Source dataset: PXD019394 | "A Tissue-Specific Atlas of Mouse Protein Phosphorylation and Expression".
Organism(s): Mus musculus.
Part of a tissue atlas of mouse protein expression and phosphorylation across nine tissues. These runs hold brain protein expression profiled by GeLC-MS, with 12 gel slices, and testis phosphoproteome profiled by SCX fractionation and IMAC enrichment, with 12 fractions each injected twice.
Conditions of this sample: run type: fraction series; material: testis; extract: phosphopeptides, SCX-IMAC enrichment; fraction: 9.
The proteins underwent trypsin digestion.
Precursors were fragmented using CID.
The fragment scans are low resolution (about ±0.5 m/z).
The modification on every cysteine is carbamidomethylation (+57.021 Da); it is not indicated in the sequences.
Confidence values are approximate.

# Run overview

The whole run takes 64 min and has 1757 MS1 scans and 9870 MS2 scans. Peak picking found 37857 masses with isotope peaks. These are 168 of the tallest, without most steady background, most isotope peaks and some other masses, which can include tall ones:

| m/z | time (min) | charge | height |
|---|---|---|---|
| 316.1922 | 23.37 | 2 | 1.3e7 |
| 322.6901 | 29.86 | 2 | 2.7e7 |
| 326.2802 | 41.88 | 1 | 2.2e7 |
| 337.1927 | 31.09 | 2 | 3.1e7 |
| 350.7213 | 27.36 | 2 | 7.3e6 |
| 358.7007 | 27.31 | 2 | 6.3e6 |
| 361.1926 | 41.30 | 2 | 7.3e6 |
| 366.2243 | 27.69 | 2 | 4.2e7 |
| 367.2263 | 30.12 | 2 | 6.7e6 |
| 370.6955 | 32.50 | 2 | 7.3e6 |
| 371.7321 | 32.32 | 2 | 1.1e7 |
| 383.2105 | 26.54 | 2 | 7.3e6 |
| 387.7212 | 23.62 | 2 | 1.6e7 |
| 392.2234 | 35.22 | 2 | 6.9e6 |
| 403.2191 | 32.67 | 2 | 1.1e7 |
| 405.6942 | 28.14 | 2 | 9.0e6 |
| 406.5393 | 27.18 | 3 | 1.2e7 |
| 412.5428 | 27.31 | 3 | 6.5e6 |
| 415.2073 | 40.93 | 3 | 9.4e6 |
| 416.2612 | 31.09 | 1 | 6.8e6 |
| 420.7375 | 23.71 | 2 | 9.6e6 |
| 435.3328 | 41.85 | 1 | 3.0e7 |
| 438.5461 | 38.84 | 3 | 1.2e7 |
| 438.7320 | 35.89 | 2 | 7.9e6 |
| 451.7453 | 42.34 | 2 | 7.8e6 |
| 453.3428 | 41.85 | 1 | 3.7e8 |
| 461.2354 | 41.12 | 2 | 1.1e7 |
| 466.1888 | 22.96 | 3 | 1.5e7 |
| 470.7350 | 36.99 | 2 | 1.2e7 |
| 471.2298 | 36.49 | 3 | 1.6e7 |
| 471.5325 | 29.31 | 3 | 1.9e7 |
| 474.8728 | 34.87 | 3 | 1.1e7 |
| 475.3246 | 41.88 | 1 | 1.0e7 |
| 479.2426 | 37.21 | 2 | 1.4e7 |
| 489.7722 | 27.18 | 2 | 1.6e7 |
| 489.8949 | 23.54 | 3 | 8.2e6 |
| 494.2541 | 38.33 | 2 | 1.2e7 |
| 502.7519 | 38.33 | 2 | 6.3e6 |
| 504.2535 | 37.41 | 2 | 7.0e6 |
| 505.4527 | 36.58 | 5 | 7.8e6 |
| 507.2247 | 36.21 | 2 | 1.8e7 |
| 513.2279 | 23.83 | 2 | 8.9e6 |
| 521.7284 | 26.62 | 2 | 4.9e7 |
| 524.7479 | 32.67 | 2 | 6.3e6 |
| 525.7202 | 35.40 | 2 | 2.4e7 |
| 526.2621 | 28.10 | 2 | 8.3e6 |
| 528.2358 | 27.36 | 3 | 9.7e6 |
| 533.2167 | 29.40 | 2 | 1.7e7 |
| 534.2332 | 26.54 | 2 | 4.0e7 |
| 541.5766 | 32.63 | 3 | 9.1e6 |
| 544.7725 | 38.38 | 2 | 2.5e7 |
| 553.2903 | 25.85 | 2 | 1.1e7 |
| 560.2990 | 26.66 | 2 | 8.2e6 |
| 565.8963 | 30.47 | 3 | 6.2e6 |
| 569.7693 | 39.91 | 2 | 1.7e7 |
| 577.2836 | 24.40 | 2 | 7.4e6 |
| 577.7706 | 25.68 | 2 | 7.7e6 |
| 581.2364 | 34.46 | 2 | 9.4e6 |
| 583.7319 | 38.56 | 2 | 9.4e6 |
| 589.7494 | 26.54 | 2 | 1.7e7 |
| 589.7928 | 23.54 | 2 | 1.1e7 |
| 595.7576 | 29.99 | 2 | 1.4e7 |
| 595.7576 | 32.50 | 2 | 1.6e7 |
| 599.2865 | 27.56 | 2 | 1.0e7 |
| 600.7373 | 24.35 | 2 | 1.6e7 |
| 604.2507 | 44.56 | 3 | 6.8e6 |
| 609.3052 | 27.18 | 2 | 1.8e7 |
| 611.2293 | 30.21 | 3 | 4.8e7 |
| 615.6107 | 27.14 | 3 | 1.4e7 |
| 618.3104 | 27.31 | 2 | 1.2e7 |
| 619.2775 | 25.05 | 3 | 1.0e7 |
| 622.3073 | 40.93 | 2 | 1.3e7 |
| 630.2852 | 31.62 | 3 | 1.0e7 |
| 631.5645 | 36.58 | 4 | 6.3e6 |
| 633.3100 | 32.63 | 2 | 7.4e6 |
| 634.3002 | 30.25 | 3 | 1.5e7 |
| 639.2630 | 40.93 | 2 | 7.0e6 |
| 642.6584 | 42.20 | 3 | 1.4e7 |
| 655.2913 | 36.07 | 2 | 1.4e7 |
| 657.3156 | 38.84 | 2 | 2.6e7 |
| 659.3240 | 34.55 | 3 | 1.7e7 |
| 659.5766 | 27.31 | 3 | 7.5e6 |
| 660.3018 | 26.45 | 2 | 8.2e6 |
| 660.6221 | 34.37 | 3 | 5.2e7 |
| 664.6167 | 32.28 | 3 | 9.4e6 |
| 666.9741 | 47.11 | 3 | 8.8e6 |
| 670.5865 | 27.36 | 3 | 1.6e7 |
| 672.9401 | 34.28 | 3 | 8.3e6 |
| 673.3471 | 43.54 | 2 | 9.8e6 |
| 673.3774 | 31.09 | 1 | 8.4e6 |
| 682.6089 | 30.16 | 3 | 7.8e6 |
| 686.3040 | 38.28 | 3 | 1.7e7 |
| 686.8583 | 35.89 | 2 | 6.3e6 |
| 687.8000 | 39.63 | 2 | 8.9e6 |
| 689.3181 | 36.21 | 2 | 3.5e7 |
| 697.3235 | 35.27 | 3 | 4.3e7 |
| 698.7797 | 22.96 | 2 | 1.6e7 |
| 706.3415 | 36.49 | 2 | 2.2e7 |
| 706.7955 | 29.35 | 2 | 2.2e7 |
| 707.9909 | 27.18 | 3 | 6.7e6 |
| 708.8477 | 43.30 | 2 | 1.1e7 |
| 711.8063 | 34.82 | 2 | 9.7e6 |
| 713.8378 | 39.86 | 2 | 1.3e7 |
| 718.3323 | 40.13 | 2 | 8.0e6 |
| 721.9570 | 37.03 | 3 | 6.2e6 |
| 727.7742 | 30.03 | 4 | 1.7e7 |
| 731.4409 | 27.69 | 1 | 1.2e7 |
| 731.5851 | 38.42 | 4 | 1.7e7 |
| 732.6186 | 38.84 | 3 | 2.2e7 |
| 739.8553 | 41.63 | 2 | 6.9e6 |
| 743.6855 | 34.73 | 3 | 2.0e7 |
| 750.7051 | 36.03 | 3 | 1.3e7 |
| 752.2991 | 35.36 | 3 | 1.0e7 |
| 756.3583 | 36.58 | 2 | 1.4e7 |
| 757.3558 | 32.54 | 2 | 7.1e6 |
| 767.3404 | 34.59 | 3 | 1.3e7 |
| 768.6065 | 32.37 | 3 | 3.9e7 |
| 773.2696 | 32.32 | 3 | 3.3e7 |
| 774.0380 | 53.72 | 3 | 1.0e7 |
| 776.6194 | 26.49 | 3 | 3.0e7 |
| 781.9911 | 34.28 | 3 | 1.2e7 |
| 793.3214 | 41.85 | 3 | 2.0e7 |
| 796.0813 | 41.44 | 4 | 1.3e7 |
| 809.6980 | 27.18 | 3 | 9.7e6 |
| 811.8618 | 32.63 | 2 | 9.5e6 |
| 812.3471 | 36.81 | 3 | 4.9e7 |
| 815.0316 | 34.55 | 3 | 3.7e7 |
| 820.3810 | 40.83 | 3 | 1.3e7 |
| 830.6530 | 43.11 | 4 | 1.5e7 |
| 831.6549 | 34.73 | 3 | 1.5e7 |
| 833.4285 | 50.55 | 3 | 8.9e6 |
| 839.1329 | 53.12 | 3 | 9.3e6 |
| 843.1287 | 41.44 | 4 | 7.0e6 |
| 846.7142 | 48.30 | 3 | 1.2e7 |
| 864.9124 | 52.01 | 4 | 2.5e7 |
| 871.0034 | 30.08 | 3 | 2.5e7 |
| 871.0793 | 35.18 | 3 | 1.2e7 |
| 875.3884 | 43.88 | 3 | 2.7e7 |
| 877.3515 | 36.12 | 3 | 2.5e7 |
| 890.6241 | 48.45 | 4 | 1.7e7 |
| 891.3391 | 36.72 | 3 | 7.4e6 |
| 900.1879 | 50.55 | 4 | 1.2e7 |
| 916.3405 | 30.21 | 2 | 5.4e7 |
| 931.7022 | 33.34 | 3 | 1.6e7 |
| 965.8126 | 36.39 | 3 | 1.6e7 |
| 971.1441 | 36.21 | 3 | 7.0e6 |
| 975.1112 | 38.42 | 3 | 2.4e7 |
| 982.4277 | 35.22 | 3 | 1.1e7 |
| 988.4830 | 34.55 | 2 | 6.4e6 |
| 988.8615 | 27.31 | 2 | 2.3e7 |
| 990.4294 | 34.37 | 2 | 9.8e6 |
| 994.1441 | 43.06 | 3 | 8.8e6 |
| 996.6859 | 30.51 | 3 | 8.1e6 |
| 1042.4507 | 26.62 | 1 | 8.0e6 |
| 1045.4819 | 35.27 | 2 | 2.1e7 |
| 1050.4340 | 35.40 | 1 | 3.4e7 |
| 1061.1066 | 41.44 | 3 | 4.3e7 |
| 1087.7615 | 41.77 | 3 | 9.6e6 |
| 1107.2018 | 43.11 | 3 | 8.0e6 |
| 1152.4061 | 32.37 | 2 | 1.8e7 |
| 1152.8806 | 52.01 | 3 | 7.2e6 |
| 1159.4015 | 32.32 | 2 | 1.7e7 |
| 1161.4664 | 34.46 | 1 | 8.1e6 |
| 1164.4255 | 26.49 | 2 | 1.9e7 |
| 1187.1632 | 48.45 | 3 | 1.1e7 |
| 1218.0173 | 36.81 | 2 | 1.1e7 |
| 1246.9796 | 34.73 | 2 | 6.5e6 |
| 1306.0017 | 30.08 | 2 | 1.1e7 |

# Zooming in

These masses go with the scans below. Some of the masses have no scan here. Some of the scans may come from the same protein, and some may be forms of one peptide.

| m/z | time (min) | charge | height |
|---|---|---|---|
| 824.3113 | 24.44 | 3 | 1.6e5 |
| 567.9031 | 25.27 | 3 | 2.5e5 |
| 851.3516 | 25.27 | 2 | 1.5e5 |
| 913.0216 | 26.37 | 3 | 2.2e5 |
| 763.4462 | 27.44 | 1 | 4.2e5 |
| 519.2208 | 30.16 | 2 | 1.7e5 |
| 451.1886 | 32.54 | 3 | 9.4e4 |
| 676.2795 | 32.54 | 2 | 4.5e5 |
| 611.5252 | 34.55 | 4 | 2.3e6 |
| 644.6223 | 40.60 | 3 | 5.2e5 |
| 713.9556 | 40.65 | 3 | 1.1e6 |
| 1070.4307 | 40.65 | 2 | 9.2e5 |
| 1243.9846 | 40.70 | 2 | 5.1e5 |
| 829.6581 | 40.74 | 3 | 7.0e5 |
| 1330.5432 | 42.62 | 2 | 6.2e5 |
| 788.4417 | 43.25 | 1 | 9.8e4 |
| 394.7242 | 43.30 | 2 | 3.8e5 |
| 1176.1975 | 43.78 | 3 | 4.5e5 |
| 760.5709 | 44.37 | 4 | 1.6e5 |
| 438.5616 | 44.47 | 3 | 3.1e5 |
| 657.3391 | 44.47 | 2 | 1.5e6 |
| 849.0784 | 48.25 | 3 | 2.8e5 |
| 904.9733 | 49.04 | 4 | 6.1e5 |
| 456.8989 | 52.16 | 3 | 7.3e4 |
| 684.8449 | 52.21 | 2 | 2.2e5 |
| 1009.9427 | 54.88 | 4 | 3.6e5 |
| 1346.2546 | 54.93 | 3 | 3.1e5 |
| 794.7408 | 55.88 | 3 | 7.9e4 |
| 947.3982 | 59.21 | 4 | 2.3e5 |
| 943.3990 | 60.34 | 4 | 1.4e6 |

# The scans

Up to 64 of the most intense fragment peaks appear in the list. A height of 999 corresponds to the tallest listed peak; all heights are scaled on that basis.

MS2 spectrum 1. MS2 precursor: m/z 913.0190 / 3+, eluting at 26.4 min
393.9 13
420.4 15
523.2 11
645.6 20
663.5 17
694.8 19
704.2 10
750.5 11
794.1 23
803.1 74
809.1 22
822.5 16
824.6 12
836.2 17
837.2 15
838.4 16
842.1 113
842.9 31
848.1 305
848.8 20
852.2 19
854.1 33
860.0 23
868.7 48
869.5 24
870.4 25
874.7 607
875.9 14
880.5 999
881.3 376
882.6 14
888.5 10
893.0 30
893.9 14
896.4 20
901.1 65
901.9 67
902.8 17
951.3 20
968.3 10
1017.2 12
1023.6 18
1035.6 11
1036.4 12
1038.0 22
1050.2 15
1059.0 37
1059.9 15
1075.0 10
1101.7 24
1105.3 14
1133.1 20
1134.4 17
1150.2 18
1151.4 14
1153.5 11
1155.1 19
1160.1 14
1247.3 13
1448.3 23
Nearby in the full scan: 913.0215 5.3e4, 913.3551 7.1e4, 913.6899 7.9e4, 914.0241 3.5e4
Call: (-17.03)-QRGS(+79.97)ETDTDS(+79.97)EVHESASDKDSVSK
Reliability: 40%
Competing matches: (-17.03)-QRGS(+79.97)ETDT(+79.97)DSEVHESASDKDSVSK, probability 20%; (-17.03)-QRGS(+79.97)ET(+79.97)DTDSEVHESASDKDSVSK, probability 15%; (-17.03)-QRGSET(+79.97)DTDS(+79.97)EVHESASDKDSVSK, probability 5%
These differ only in where the modification sits.
Fragment ions under the best match:
p-H3PO4+++	880.5
y19++	1059.0
y15++	842.9
b19++	1101.7
y15-H3PO4++	794.1
b12	1448.3
b18++	1038.0

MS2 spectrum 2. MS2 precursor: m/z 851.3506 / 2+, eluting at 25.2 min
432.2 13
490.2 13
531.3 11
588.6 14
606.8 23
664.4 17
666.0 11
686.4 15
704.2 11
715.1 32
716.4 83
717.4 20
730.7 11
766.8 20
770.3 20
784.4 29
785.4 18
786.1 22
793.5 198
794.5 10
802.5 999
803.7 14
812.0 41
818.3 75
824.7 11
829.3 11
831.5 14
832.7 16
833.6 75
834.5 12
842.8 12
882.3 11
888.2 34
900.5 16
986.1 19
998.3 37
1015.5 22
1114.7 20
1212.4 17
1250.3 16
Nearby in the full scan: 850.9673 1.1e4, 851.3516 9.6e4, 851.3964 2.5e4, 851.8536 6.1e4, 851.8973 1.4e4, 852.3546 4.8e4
Call: GSETDVDS(+79.97)DGGAVREK
Reliability: 99%
Fragment ions:
p-H3PO4++	802.5
y7	716.4
y9	998.3
b9-H3PO4	888.2
y11++	606.8
y10-H3PO4	1015.5
y7 isotope	717.4
y14-H2O++	770.3

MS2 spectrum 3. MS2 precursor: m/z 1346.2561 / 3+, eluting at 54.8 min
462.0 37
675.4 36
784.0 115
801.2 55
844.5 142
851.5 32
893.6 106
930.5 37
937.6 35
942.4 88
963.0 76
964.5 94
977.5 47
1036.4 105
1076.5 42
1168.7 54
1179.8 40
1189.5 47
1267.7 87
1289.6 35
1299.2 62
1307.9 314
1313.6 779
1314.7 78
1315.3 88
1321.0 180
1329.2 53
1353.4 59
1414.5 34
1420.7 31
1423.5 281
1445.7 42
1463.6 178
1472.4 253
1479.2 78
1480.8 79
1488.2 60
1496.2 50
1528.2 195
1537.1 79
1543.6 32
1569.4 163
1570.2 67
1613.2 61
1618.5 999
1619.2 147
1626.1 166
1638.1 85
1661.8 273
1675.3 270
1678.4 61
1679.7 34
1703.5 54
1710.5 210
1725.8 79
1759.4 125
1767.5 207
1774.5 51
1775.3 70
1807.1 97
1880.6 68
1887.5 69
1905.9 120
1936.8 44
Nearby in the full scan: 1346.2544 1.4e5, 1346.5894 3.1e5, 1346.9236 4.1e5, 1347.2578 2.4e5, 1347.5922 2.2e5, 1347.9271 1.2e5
Call: FEIINAIYEPTEEECEWKPDEEDEVS(+79.97)EELKEK
Reliability: 90%
Fragment ions:
y25++	1618.5
p-H3PO4+++	1313.6
y27-H3PO4++ or b14-NH3	1661.8
y26++	1675.3
y23++	1472.4
y27++	1710.5
y24-H2O++	1528.2
y23-H2O++	1463.6
y26-H3PO4++	1626.1
y7-H3PO4	844.5
y15-H3PO4++	893.6
b8	964.5
y7	942.4
y24++	1537.1
y29-H3PO4++	1775.3
y24-H3PO4++	1488.2
y12-H3PO4	1445.7
b9-NH3	1076.5
y11	1414.5
y12	1543.6
b12	1420.7

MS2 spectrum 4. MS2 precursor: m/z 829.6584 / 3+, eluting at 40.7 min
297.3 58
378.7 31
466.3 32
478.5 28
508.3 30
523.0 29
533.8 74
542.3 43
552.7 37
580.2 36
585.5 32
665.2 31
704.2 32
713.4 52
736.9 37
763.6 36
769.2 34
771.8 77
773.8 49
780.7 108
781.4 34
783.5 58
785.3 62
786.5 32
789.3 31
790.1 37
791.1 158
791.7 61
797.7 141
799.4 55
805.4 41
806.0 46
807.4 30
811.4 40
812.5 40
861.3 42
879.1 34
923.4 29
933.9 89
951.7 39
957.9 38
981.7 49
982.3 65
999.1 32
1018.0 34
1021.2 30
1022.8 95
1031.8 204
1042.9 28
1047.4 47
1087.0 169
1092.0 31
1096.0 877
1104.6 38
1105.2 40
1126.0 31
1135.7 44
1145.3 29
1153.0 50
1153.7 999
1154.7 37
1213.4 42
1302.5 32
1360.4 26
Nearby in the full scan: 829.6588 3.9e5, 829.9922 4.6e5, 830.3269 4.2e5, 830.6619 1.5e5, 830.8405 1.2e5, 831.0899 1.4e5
Call: KQSQIQNQQS(+79.97)SDLDS(+79.97)DVEDY
Reliability: 50%
Competing matches: KQSQIQNQQSS(+79.97)DLDS(+79.97)DVEDY, probability 50%
These differ only in where the modification sits.
Fragment ions under the best match:
b19++	1153.7
b18++	1096.0
b17++	1031.8
b18-H2O++	1087.0
b17-H2O++ or b17-NH3++	1022.8
b13++	783.5
b6	713.4
b19-H3PO4++	1104.6
b5	585.5
y6	807.4

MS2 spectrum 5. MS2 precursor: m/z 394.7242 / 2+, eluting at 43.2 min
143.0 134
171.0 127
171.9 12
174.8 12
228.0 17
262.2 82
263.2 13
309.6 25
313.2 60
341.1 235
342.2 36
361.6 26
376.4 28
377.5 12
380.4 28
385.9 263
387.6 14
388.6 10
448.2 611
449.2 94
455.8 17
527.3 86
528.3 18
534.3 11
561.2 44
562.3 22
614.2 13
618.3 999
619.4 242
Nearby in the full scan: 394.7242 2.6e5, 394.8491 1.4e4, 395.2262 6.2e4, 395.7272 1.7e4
Call: GIGLWSR
Reliability: 95%
Fragment ions:
y5	618.3
y3	448.2
p-H2O++	385.9
y5 isotope	619.4
b4	341.1
a2	143.0
b2	171.0
y3 isotope	449.2
b5	527.3
y2	262.2
a4	313.2
y4	561.2
y5++	309.6
b5 isotope	528.3
b6	614.2

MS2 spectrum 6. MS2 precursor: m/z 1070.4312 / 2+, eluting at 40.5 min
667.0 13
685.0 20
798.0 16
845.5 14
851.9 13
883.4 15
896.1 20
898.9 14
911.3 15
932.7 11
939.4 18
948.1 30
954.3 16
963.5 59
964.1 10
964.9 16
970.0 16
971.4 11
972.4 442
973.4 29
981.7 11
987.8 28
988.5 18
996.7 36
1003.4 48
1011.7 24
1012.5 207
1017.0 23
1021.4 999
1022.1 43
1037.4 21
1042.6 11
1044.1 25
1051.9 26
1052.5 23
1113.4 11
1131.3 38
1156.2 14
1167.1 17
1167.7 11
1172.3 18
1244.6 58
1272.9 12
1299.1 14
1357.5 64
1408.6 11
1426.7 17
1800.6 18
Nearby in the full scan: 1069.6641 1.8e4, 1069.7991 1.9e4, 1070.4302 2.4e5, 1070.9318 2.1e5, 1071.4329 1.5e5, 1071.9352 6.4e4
Call: LKSDHTYQSALLS(+79.97)GS(+79.97)DEE
Reliability: 99%
Fragment ions:
p-H3PO4++	1021.4
b12	1357.5
b11	1244.6
b10	1131.3
b17++	996.7
b17-H3PO4++	948.1
y7	896.1
y6-H3PO4	685.0
y16-H3PO4	1800.6
b13-H3PO4	1426.7
y8-H3PO4	911.3

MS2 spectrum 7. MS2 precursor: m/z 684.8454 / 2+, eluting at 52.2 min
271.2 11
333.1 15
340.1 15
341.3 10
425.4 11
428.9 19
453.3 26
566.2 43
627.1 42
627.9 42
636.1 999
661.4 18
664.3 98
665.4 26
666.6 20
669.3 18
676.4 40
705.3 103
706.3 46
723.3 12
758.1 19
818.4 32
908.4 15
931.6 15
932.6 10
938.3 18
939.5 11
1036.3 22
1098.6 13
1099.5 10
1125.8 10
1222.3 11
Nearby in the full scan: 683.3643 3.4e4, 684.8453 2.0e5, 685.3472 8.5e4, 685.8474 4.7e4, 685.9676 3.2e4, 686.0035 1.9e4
Call: RNS(+79.97)LLPFQWK
Reliability: 99%
Fragment ions:
p-H3PO4++	636.1
y5	705.3
b5	664.3
y5 isotope	706.3
b5-H3PO4	566.2
y6	818.4
b5 isotope	665.4
b4-H3PO4	453.3
b8	1036.3
b3-H3PO4	340.1
b7	908.4

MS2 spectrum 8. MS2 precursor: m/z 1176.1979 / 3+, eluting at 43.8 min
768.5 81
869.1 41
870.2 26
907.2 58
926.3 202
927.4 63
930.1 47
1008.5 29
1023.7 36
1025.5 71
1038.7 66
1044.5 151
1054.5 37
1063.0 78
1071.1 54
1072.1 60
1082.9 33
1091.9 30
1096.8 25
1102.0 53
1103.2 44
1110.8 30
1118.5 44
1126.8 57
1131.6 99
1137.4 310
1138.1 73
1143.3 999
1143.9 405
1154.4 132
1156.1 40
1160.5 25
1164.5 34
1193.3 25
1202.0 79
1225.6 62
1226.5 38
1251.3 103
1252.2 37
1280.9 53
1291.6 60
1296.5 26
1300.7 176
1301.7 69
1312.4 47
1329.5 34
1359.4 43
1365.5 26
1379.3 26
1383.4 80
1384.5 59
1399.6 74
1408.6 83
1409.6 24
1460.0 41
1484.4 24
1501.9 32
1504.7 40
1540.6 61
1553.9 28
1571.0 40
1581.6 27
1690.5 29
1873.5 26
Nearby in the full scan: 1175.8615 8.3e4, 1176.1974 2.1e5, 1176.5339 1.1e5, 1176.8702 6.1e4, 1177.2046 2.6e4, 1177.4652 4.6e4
Call: S(+79.97)LDGASVSENHEIYMKDSVSAAEVGTGQYATTK as its M+1 isotope
Reliability: 55%
Competing matches: SLDGAS(+79.97)VSENHEIYMKDSVSAAEVGTGQYATTK as its M+1 isotope, probability 30%; SLDGASVS(+79.97)ENHEIYMKDSVSAAEVGTGQYATTK as its M+1 isotope, probability 10%
These differ only in where the modification sits.
Fragment ions under the best match:
p-H3PO4+++	1143.3
b22-H3PO4++	1137.4
b9 or y9	926.3
b24++ or y24++	1300.7
y30+++	1044.5
y11	1154.4
b23++ or b24-H3PO4++	1251.3
y7	768.5
y14	1383.4
b23-H3PO4++	1202.0
y10	1025.5
y12	1225.6
b19++	1072.1
y14 isotope	1384.5
b17-H3PO4++	930.1
b27-H3PO4++	1359.4
b29-H3PO4++	1504.7
y12 isotope	1226.5
y28++	1501.9
y10-NH3	1008.5
y13	1296.5

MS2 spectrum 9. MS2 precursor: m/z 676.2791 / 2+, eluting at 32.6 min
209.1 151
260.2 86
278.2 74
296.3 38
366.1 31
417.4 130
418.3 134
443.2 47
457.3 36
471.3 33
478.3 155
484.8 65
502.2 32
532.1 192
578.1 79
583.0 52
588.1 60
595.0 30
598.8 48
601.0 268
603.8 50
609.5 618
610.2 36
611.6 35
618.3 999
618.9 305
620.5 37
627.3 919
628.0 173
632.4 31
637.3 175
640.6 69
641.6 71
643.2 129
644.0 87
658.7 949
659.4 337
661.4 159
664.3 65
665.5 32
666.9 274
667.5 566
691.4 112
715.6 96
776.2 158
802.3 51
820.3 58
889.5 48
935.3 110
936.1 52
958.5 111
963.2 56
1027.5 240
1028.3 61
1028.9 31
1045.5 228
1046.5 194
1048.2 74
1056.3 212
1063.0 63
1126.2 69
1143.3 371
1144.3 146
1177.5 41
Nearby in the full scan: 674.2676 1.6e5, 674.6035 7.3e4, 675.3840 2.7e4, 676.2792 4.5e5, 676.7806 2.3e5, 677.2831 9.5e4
Call: AHSS(+79.97)LDEDLER
Reliability: 95%
Fragment ions:
p-H3PO4++	627.3
p-H2O++	667.5
y9	1143.3
y9-H3PO4	1045.5
y8	1056.3
y4	532.1
y5	661.4
y6	776.2
b5-H3PO4	478.3
b2	209.1
y9 isotope	1144.3
y3	417.4
y5-H2O	643.2
b6	691.4
y8-H3PO4	958.5
b8	935.3
b9	1048.2
b3-H2O	278.2
b7	820.3
b8 isotope	936.1
b7-H2O	802.3
y7	889.5
b10	1177.5
b3	296.3

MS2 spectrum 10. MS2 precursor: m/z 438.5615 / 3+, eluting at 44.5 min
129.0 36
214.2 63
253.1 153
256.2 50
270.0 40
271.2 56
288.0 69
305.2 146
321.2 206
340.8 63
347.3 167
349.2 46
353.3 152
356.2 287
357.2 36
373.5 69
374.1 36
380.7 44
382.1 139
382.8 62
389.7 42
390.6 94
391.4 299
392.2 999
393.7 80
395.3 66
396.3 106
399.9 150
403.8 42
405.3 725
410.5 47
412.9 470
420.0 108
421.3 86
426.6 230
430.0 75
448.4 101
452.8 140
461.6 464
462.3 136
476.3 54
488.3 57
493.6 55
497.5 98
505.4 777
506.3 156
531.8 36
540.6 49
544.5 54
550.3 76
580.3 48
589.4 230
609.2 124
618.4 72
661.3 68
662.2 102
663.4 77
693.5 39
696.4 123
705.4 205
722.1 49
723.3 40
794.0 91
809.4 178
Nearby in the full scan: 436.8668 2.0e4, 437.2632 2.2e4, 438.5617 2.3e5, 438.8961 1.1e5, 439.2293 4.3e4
Call: AKS(+79.97)LESLLASSK
Reliability: 99%
Fragment ions:
y4	392.2
y5	505.4
b7++	405.3
b8-H3PO4++	412.9
b8++	461.6
b7-H3PO4++	356.2
y3	321.2
y7	705.4
b7	809.4
y5 isotope	506.3
y7++	353.3
b5++	305.2
b8-H2O++	452.8
b5	609.2
b6	696.4
b7-H2O++	396.3
b9-H3PO4++	448.4
b9++	497.5
y6	618.4
b5-H3PO4++	256.2

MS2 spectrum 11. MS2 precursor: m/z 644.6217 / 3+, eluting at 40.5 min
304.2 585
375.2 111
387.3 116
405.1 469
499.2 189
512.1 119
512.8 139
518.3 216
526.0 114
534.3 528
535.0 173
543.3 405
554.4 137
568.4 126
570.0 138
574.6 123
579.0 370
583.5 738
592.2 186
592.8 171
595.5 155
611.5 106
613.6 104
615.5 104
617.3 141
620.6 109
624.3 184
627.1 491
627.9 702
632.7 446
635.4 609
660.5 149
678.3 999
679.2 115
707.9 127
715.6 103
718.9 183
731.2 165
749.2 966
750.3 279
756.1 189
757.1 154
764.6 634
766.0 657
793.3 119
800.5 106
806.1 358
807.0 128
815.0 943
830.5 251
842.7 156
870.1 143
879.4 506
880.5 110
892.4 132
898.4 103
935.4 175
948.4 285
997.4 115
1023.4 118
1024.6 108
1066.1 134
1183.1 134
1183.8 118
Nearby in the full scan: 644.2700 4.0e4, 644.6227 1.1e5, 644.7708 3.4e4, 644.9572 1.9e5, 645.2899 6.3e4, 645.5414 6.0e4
Call: KGS(+79.97)SGNASEVSVACLTER
Reliability: 55%
Competing matches: KGSS(+79.97)GNASEVSVACLTER, probability 30%; KGSSGNAS(+79.97)EVSVACLTER, probability 15%
These differ only in where the modification sits.
Fragment ions under the best match:
y5	678.3
y6	749.2
b16++	815.0
b12-H2O++	583.5
b13++	627.9
b16-H3PO4++	766.0
b15++	764.6
y2	304.2
b17++	879.4
y3	405.1
b13-H3PO4++	579.0
y6 isotope	750.3
b17-H3PO4++ or y7-H2O	830.5
y4	518.3
b10++	499.2
b12++	592.2
y8	935.4
b14++	707.9
y5 isotope	679.2
b10	997.4
y6++	375.2
b15-H3PO4++	715.6
b9	898.4

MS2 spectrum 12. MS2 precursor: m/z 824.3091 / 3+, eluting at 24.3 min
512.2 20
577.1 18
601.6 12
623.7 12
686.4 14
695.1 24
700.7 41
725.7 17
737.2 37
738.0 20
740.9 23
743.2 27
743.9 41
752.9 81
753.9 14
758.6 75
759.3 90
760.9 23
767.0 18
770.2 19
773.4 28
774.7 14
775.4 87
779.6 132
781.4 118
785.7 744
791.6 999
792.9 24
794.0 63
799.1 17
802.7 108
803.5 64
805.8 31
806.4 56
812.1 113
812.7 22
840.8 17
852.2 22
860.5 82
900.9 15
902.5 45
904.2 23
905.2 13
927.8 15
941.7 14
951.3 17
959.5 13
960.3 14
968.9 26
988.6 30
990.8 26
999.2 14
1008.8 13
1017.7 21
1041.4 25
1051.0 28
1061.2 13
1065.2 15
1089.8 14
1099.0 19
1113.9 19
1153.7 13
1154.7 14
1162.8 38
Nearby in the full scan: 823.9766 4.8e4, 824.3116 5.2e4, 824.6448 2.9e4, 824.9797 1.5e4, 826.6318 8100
Call: GSETDT(+79.97)DSEVHESASDKDSVS(+79.97)K as its M+1 isotope
Reliability: 5%
Competing matches: GSETDT(+79.97)DSEVHESASDKDS(+79.97)VSK as its M+1 isotope, probability 5%; GSETDTDSEVHES(+79.97)ASDKDSVS(+79.97)K as its M+1 isotope, probability 5%; GSETDT(+79.97)DS(+79.97)EVHESASDKDSVSK as its M+1 isotope, probability 5%
These differ only in where the modification sits.
Fragment ions under the best match:
p-H3PO4+++	791.6
b8-H3PO4 or b21+++	775.4
y15-H3PO4++	794.0
y6	743.2
y17++	990.8
b9-H3PO4	904.2
b9-H3PO4 isotope	905.2

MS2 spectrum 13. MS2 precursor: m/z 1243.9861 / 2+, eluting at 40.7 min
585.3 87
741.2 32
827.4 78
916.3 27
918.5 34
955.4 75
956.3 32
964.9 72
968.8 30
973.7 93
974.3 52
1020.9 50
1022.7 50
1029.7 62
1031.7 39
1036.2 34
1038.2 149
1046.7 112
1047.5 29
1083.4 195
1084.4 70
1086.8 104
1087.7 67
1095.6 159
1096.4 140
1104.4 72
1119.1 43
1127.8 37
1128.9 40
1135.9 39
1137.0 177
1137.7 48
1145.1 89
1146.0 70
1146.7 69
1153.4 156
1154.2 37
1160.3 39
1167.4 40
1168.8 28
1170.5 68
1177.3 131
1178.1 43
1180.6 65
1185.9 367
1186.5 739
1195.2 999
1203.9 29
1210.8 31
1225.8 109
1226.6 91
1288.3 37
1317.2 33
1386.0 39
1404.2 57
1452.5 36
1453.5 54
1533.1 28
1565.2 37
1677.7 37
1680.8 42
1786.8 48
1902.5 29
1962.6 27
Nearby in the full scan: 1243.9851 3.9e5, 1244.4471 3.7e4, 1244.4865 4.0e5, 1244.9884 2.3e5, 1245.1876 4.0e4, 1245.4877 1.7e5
Call: KQSQIQNQQSS(+79.97)DLDS(+79.97)DVEDY
Reliability: 95%
Competing matches: KQSQIQNQQS(+79.97)SDLDS(+79.97)DVEDY, probability 5%
These differ only in where the modification sits.
Fragment ions under the best match:
p-H3PO4++	1195.2
b9	1083.4
b19++ or b10-NH3	1153.4
b18-H3PO4++	1046.7
b5	585.3
b7	827.4
b8	955.4
b9 isotope	1084.4
b10	1170.5
b14	1680.8
b12	1452.5
b8 isotope	956.3
b16	1962.6

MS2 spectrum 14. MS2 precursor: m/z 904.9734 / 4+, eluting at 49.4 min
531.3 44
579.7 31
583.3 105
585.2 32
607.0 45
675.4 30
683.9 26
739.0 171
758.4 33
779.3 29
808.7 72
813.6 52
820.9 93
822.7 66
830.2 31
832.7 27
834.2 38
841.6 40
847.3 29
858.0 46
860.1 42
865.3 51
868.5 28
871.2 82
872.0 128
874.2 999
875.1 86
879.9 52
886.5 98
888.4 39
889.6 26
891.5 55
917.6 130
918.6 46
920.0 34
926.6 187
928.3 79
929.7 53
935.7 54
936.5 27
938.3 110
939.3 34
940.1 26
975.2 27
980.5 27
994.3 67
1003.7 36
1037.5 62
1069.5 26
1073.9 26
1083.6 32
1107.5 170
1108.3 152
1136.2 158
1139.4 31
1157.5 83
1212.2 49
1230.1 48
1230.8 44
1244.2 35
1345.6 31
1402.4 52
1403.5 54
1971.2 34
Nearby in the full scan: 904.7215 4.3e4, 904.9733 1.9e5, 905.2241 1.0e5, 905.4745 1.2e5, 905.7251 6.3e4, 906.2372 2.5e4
Call: S(+79.97)PNKTPEPLISTGPELQPPTSIEQPVIPKPTSR as its M+1 isotope
Reliability: 55%
Competing matches: SPNKT(+79.97)PEPLISTGPELQPPTSIEQPVIPKPTSR as its M+1 isotope, probability 35%
These differ only in where the modification sits.
Fragment ions under the best match:
y16++	874.2
b17-H2O++ or b17-NH3++	926.6
y20+++	739.0
y20++	1107.5
y21++	1136.2
y17++	938.3
y16+++	583.3
b17-H3PO4++	886.5
b10	1157.5
b16++	871.2
b13 isotope	1403.5
b13	1402.4
y23++	1230.1
b7	834.2
b11	1244.2
b12	1345.6
b10-H2O	1139.4

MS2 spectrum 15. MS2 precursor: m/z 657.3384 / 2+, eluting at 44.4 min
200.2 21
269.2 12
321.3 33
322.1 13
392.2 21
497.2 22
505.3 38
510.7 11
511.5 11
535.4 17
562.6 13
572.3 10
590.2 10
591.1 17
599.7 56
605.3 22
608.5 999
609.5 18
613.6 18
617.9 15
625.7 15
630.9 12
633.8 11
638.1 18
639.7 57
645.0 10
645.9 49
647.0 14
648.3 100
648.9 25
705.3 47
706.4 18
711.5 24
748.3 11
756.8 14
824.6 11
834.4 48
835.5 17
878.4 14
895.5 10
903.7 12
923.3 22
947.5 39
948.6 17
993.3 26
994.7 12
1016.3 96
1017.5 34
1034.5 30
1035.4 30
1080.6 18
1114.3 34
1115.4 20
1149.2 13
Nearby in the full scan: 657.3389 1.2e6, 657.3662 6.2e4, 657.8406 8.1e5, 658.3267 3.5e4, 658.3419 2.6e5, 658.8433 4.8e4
Same neutral mass as scan 10, at another charge and at about the same time. Recurring here: scan 10's b9++, y3, y4, y5 and y7.
Call: AKS(+79.97)LESLLASSK
Reliability: 99%
Fragment ions:
p-H3PO4++	608.5
p-H2O++	648.3
y10-H3PO4	1016.3
y8	834.4
y7	705.3
y9	947.5
y5	505.3
y10	1114.3
y10-H3PO4 isotope	1017.5
y3	321.3
b9	993.3
b7-H3PO4	711.5
b9++	497.2
b2	200.2
y4	392.2
y10 isotope	1115.4
y7 isotope	706.4
y9 isotope	948.6
y8 isotope	835.5
b3-H3PO4	269.2
b9-H3PO4	895.5

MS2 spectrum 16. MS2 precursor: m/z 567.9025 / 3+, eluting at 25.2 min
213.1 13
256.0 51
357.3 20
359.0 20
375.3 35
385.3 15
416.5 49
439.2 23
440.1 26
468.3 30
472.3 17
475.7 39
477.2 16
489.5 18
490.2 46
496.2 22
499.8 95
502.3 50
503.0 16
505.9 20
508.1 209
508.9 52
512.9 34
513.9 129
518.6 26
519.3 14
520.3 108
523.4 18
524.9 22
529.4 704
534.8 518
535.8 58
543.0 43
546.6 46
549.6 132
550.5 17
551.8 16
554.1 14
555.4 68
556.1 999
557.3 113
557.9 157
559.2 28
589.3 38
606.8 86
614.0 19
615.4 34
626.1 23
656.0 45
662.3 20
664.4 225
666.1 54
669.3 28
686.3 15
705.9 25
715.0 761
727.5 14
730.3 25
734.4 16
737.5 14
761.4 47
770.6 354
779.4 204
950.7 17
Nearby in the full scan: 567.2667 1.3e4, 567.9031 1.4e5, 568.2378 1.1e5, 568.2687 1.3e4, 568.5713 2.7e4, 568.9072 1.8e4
Call: GSETDVDS(+79.97)DGGAVREK
Reliability: 99%
Fragment ions:
y13++	715.0
p-H3PO4+++	534.8
y12++	664.4
y10-H3PO4++	508.1
y14++	779.4
y14+++	520.3
y9++	499.8
y11++	606.8
y13-H3PO4++	666.1
b3-H2O	256.0
y8++	416.5
b5	490.2
b6	589.3
b4	375.3
y12-H3PO4++	615.4
y14-H3PO4++	730.3

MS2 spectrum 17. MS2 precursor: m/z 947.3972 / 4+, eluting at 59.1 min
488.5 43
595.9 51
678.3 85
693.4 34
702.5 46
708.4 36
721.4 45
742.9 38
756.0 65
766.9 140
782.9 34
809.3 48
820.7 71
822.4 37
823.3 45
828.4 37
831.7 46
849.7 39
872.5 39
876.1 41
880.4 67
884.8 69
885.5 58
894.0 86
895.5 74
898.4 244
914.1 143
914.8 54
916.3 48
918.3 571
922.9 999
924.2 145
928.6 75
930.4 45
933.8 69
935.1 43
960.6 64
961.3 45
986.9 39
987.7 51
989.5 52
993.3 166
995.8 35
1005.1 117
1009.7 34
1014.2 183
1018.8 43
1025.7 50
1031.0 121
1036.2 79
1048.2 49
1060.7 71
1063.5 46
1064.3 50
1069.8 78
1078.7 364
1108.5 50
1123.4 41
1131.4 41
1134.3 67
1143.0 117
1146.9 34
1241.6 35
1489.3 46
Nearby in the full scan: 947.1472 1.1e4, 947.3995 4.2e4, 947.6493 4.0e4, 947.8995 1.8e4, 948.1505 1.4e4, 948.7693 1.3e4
Call: no confident match

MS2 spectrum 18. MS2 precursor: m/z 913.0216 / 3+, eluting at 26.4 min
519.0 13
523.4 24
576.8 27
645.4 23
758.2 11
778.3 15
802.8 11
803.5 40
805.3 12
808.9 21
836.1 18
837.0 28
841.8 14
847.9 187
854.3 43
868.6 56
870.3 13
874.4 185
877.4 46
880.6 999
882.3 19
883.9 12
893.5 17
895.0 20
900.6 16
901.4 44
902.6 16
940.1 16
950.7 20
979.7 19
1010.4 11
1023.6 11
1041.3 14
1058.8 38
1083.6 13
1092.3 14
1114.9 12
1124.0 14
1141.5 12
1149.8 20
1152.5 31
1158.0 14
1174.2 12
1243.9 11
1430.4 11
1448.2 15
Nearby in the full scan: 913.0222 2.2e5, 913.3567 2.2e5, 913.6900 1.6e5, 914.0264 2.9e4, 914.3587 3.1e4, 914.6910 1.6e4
Call: (-17.03)-QRGS(+79.97)ETDT(+79.97)DSEVHESASDKDSVSK
Reliability: 35%
Competing matches: (-17.03)-QRGS(+79.97)ETDTDS(+79.97)EVHESASDKDSVSK, probability 25%; (-17.03)-QRGS(+79.97)ET(+79.97)DTDSEVHESASDKDSVSK, probability 15%; (-17.03)-QRGSET(+79.97)DT(+79.97)DSEVHESASDKDSVSK, probability 5%
These differ only in where the modification sits.
Fragment ions under the best match:
p-H3PO4+++	880.6
b15++	901.4
y19++	1058.8
y11	1152.5
y11++	576.8
b14-H3PO4++	808.9

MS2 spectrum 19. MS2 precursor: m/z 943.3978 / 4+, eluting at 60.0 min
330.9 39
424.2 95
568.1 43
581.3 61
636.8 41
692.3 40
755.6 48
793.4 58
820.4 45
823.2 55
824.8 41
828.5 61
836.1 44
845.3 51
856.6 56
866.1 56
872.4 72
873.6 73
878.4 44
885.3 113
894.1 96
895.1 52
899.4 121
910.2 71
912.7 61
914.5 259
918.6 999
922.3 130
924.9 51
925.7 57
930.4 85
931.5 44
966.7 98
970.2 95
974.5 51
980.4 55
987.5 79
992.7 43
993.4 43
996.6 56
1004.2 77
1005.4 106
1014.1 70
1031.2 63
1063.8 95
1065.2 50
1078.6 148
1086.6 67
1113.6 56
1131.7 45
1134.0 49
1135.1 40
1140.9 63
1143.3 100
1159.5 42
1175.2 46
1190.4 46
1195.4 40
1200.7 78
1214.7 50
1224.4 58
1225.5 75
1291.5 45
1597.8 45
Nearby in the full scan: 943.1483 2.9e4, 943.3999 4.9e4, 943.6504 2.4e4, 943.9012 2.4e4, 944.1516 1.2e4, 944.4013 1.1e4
Call: NHT(+79.97)PMVINS(+79.97)DTDEEEEEEEEEVSAALTLAHLK as its M+1 isotope
Reliability: 65%
Competing matches: NHT(+79.97)PMVINSDT(+79.97)DEEEEEEEEEVSAALTLAHLK as its M+1 isotope, probability 15%; NHTPMVINS(+79.97)DT(+79.97)DEEEEEEEEEVSAALTLAHLK as its M+1 isotope, probability 5%
These differ only in where the modification sits.
Fragment ions under the best match:
p-H3PO4++++	918.6
y19++	1078.6
y16++	885.3
y18-NH3++ or y18-H2O++	1005.4
y20++	1143.3
y25+++	966.7
b8-NH3	970.2
b8	987.5
y21++	1200.7
b7	873.6
b14++	872.4
y18++	1014.1
y5	581.3
b14-H3PO4++	823.2
y15++	820.4
b11-H3PO4++	636.8

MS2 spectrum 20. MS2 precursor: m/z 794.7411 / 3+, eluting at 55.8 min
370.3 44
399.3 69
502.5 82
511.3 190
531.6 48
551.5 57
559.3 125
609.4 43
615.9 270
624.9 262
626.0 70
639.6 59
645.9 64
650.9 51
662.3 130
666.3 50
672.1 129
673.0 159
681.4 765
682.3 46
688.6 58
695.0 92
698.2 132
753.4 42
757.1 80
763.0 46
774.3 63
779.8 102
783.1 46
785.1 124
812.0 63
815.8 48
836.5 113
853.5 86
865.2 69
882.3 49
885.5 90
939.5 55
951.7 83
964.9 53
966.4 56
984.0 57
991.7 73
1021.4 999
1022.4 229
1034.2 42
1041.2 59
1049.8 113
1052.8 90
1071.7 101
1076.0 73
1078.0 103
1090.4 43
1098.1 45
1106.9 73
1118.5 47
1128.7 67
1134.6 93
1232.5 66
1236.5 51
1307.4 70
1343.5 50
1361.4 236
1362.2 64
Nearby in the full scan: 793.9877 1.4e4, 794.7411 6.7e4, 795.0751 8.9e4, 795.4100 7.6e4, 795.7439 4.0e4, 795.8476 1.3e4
Call: LLDYSDKQATLIPDDLFDATK
Reliability: 90%
Fragment ions:
y9	1021.4
b12++	681.4
b12	1361.4
y9 isotope	1022.4
y9++	511.3
y10	1134.6
y14++	774.3
y17++	939.5

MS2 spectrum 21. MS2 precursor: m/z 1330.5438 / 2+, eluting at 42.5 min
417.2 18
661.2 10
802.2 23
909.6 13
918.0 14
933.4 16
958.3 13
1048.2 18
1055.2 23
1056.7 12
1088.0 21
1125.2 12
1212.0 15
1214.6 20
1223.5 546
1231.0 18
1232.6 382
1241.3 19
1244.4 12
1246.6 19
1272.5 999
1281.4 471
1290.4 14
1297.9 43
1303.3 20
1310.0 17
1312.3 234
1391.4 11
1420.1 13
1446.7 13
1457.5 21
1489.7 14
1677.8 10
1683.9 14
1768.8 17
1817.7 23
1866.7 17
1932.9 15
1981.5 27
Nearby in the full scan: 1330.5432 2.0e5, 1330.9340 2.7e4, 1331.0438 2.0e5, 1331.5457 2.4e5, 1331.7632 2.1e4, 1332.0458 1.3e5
Call: EIQDLEDTERAHS(+79.97)S(+79.97)LDEDLER
Reliability: 60%
Competing matches: EIQDLEDT(+79.97)ERAHSS(+79.97)LDEDLER, probability 25%; EIQDLEDT(+79.97)ERAHS(+79.97)SLDEDLER, probability 5%
These differ only in where the modification sits.
Fragment ions under the best match:
y9	1223.5
p-H3PO4++	1281.4
b16-H2O	1981.5
y14	1817.7
b9-H2O	1055.2
y17++	1088.0
y3	417.2
y12-H3PO4	1489.7

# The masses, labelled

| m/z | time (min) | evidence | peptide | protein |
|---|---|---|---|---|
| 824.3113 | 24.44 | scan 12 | GSETDT(+79.97)DSEVHESASDKDSVS(+79.97)K as its M+1 isotope (only a guess) | Prrc2c, if the peptide is right |
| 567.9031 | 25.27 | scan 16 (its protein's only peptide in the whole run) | GSETDVDS(+79.97)DGGAVREK | Brwd1 (rests on one peptide) |
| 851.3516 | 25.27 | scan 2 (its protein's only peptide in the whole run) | GSETDVDS(+79.97)DGGAVREK | Brwd1 (rests on one peptide) |
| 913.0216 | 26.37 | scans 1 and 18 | (-17.03)-QRGS(+79.97)ETDTDS(+79.97)EVHESASDKDSVSK (site uncertain) | Prrc2c |
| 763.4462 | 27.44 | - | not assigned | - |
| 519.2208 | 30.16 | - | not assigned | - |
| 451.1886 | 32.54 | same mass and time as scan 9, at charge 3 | AHSS(+79.97)LDEDLER | Tex14 |
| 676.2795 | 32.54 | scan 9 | AHSS(+79.97)LDEDLER | Tex14 |
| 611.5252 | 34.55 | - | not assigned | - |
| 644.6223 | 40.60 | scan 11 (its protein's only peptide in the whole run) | KGS(+79.97)SGNASEVSVACLTER (site uncertain) | Specc1l (rests on one peptide) |
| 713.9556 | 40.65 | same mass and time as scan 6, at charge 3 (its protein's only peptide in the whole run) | LKSDHTYQSALLS(+79.97)GS(+79.97)DEE | Tmem45b (rests on one peptide) |
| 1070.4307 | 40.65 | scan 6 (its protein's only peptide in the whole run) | LKSDHTYQSALLS(+79.97)GS(+79.97)DEE | Tmem45b (rests on one peptide) |
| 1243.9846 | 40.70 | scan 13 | KQSQIQNQQSS(+79.97)DLDS(+79.97)DVEDY (site uncertain) | Lig1 |
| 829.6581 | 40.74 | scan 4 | KQSQIQNQQS(+79.97)SDLDS(+79.97)DVEDY (site uncertain) | Lig1 |
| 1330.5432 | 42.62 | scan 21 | EIQDLEDTERAHS(+79.97)S(+79.97)LDEDLER (site uncertain) | Tex14 |
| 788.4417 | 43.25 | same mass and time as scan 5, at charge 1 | GIGLWSR | Mdc1 |
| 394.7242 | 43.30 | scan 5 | GIGLWSR | Mdc1 |
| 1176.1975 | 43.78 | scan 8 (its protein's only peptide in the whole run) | S(+79.97)LDGASVSENHEIYMKDSVSAAEVGTGQYATTK as its M+1 isotope (site uncertain) | Epb41l3 (rests on one peptide) |
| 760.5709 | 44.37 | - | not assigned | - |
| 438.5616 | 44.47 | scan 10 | AKS(+79.97)LESLLASSK | Tex14 |
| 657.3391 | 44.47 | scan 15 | AKS(+79.97)LESLLASSK | Tex14 |
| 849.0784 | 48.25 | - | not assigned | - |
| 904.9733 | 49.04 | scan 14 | S(+79.97)PNKTPEPLISTGPELQPPTSIEQPVIPKPTSR as its M+1 isotope (site uncertain) | Mdc1 |
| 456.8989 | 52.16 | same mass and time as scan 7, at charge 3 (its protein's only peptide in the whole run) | RNS(+79.97)LLPFQWK | Odf4 (rests on one peptide) |
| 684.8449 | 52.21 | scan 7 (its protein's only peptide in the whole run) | RNS(+79.97)LLPFQWK | Odf4 (rests on one peptide) |
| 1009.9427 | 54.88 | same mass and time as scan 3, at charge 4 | FEIINAIYEPTEEECEWKPDEEDEVS(+79.97)EELKEK | Nap1l1 |
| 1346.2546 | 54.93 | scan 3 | FEIINAIYEPTEEECEWKPDEEDEVS(+79.97)EELKEK | Nap1l1 |
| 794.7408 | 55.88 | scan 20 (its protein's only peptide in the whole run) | LLDYSDKQATLIPDDLFDATK | Lrrc40 (rests on one peptide) |
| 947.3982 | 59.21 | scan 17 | not assigned | - |
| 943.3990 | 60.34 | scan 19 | NHT(+79.97)PMVINS(+79.97)DTDEEEEEEEEEVSAALTLAHLK as its M+1 isotope (site uncertain) | a variant or close relative of Mdc1 |

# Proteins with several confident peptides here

- Scans 5, 14 and 19: 3 peptides of Mediator of DNA damage checkpoint protein 1 (Mdc1, Q5PSV9) or of its close relatives.
- Scans 9, 10, 15 and 21: 3 peptides of Inactive serine/threonine-protein kinase TEX14 (Tex14, Q7M6U3). These scans cover residues 1219-1230 and 1345-1365 of its 1450 residues.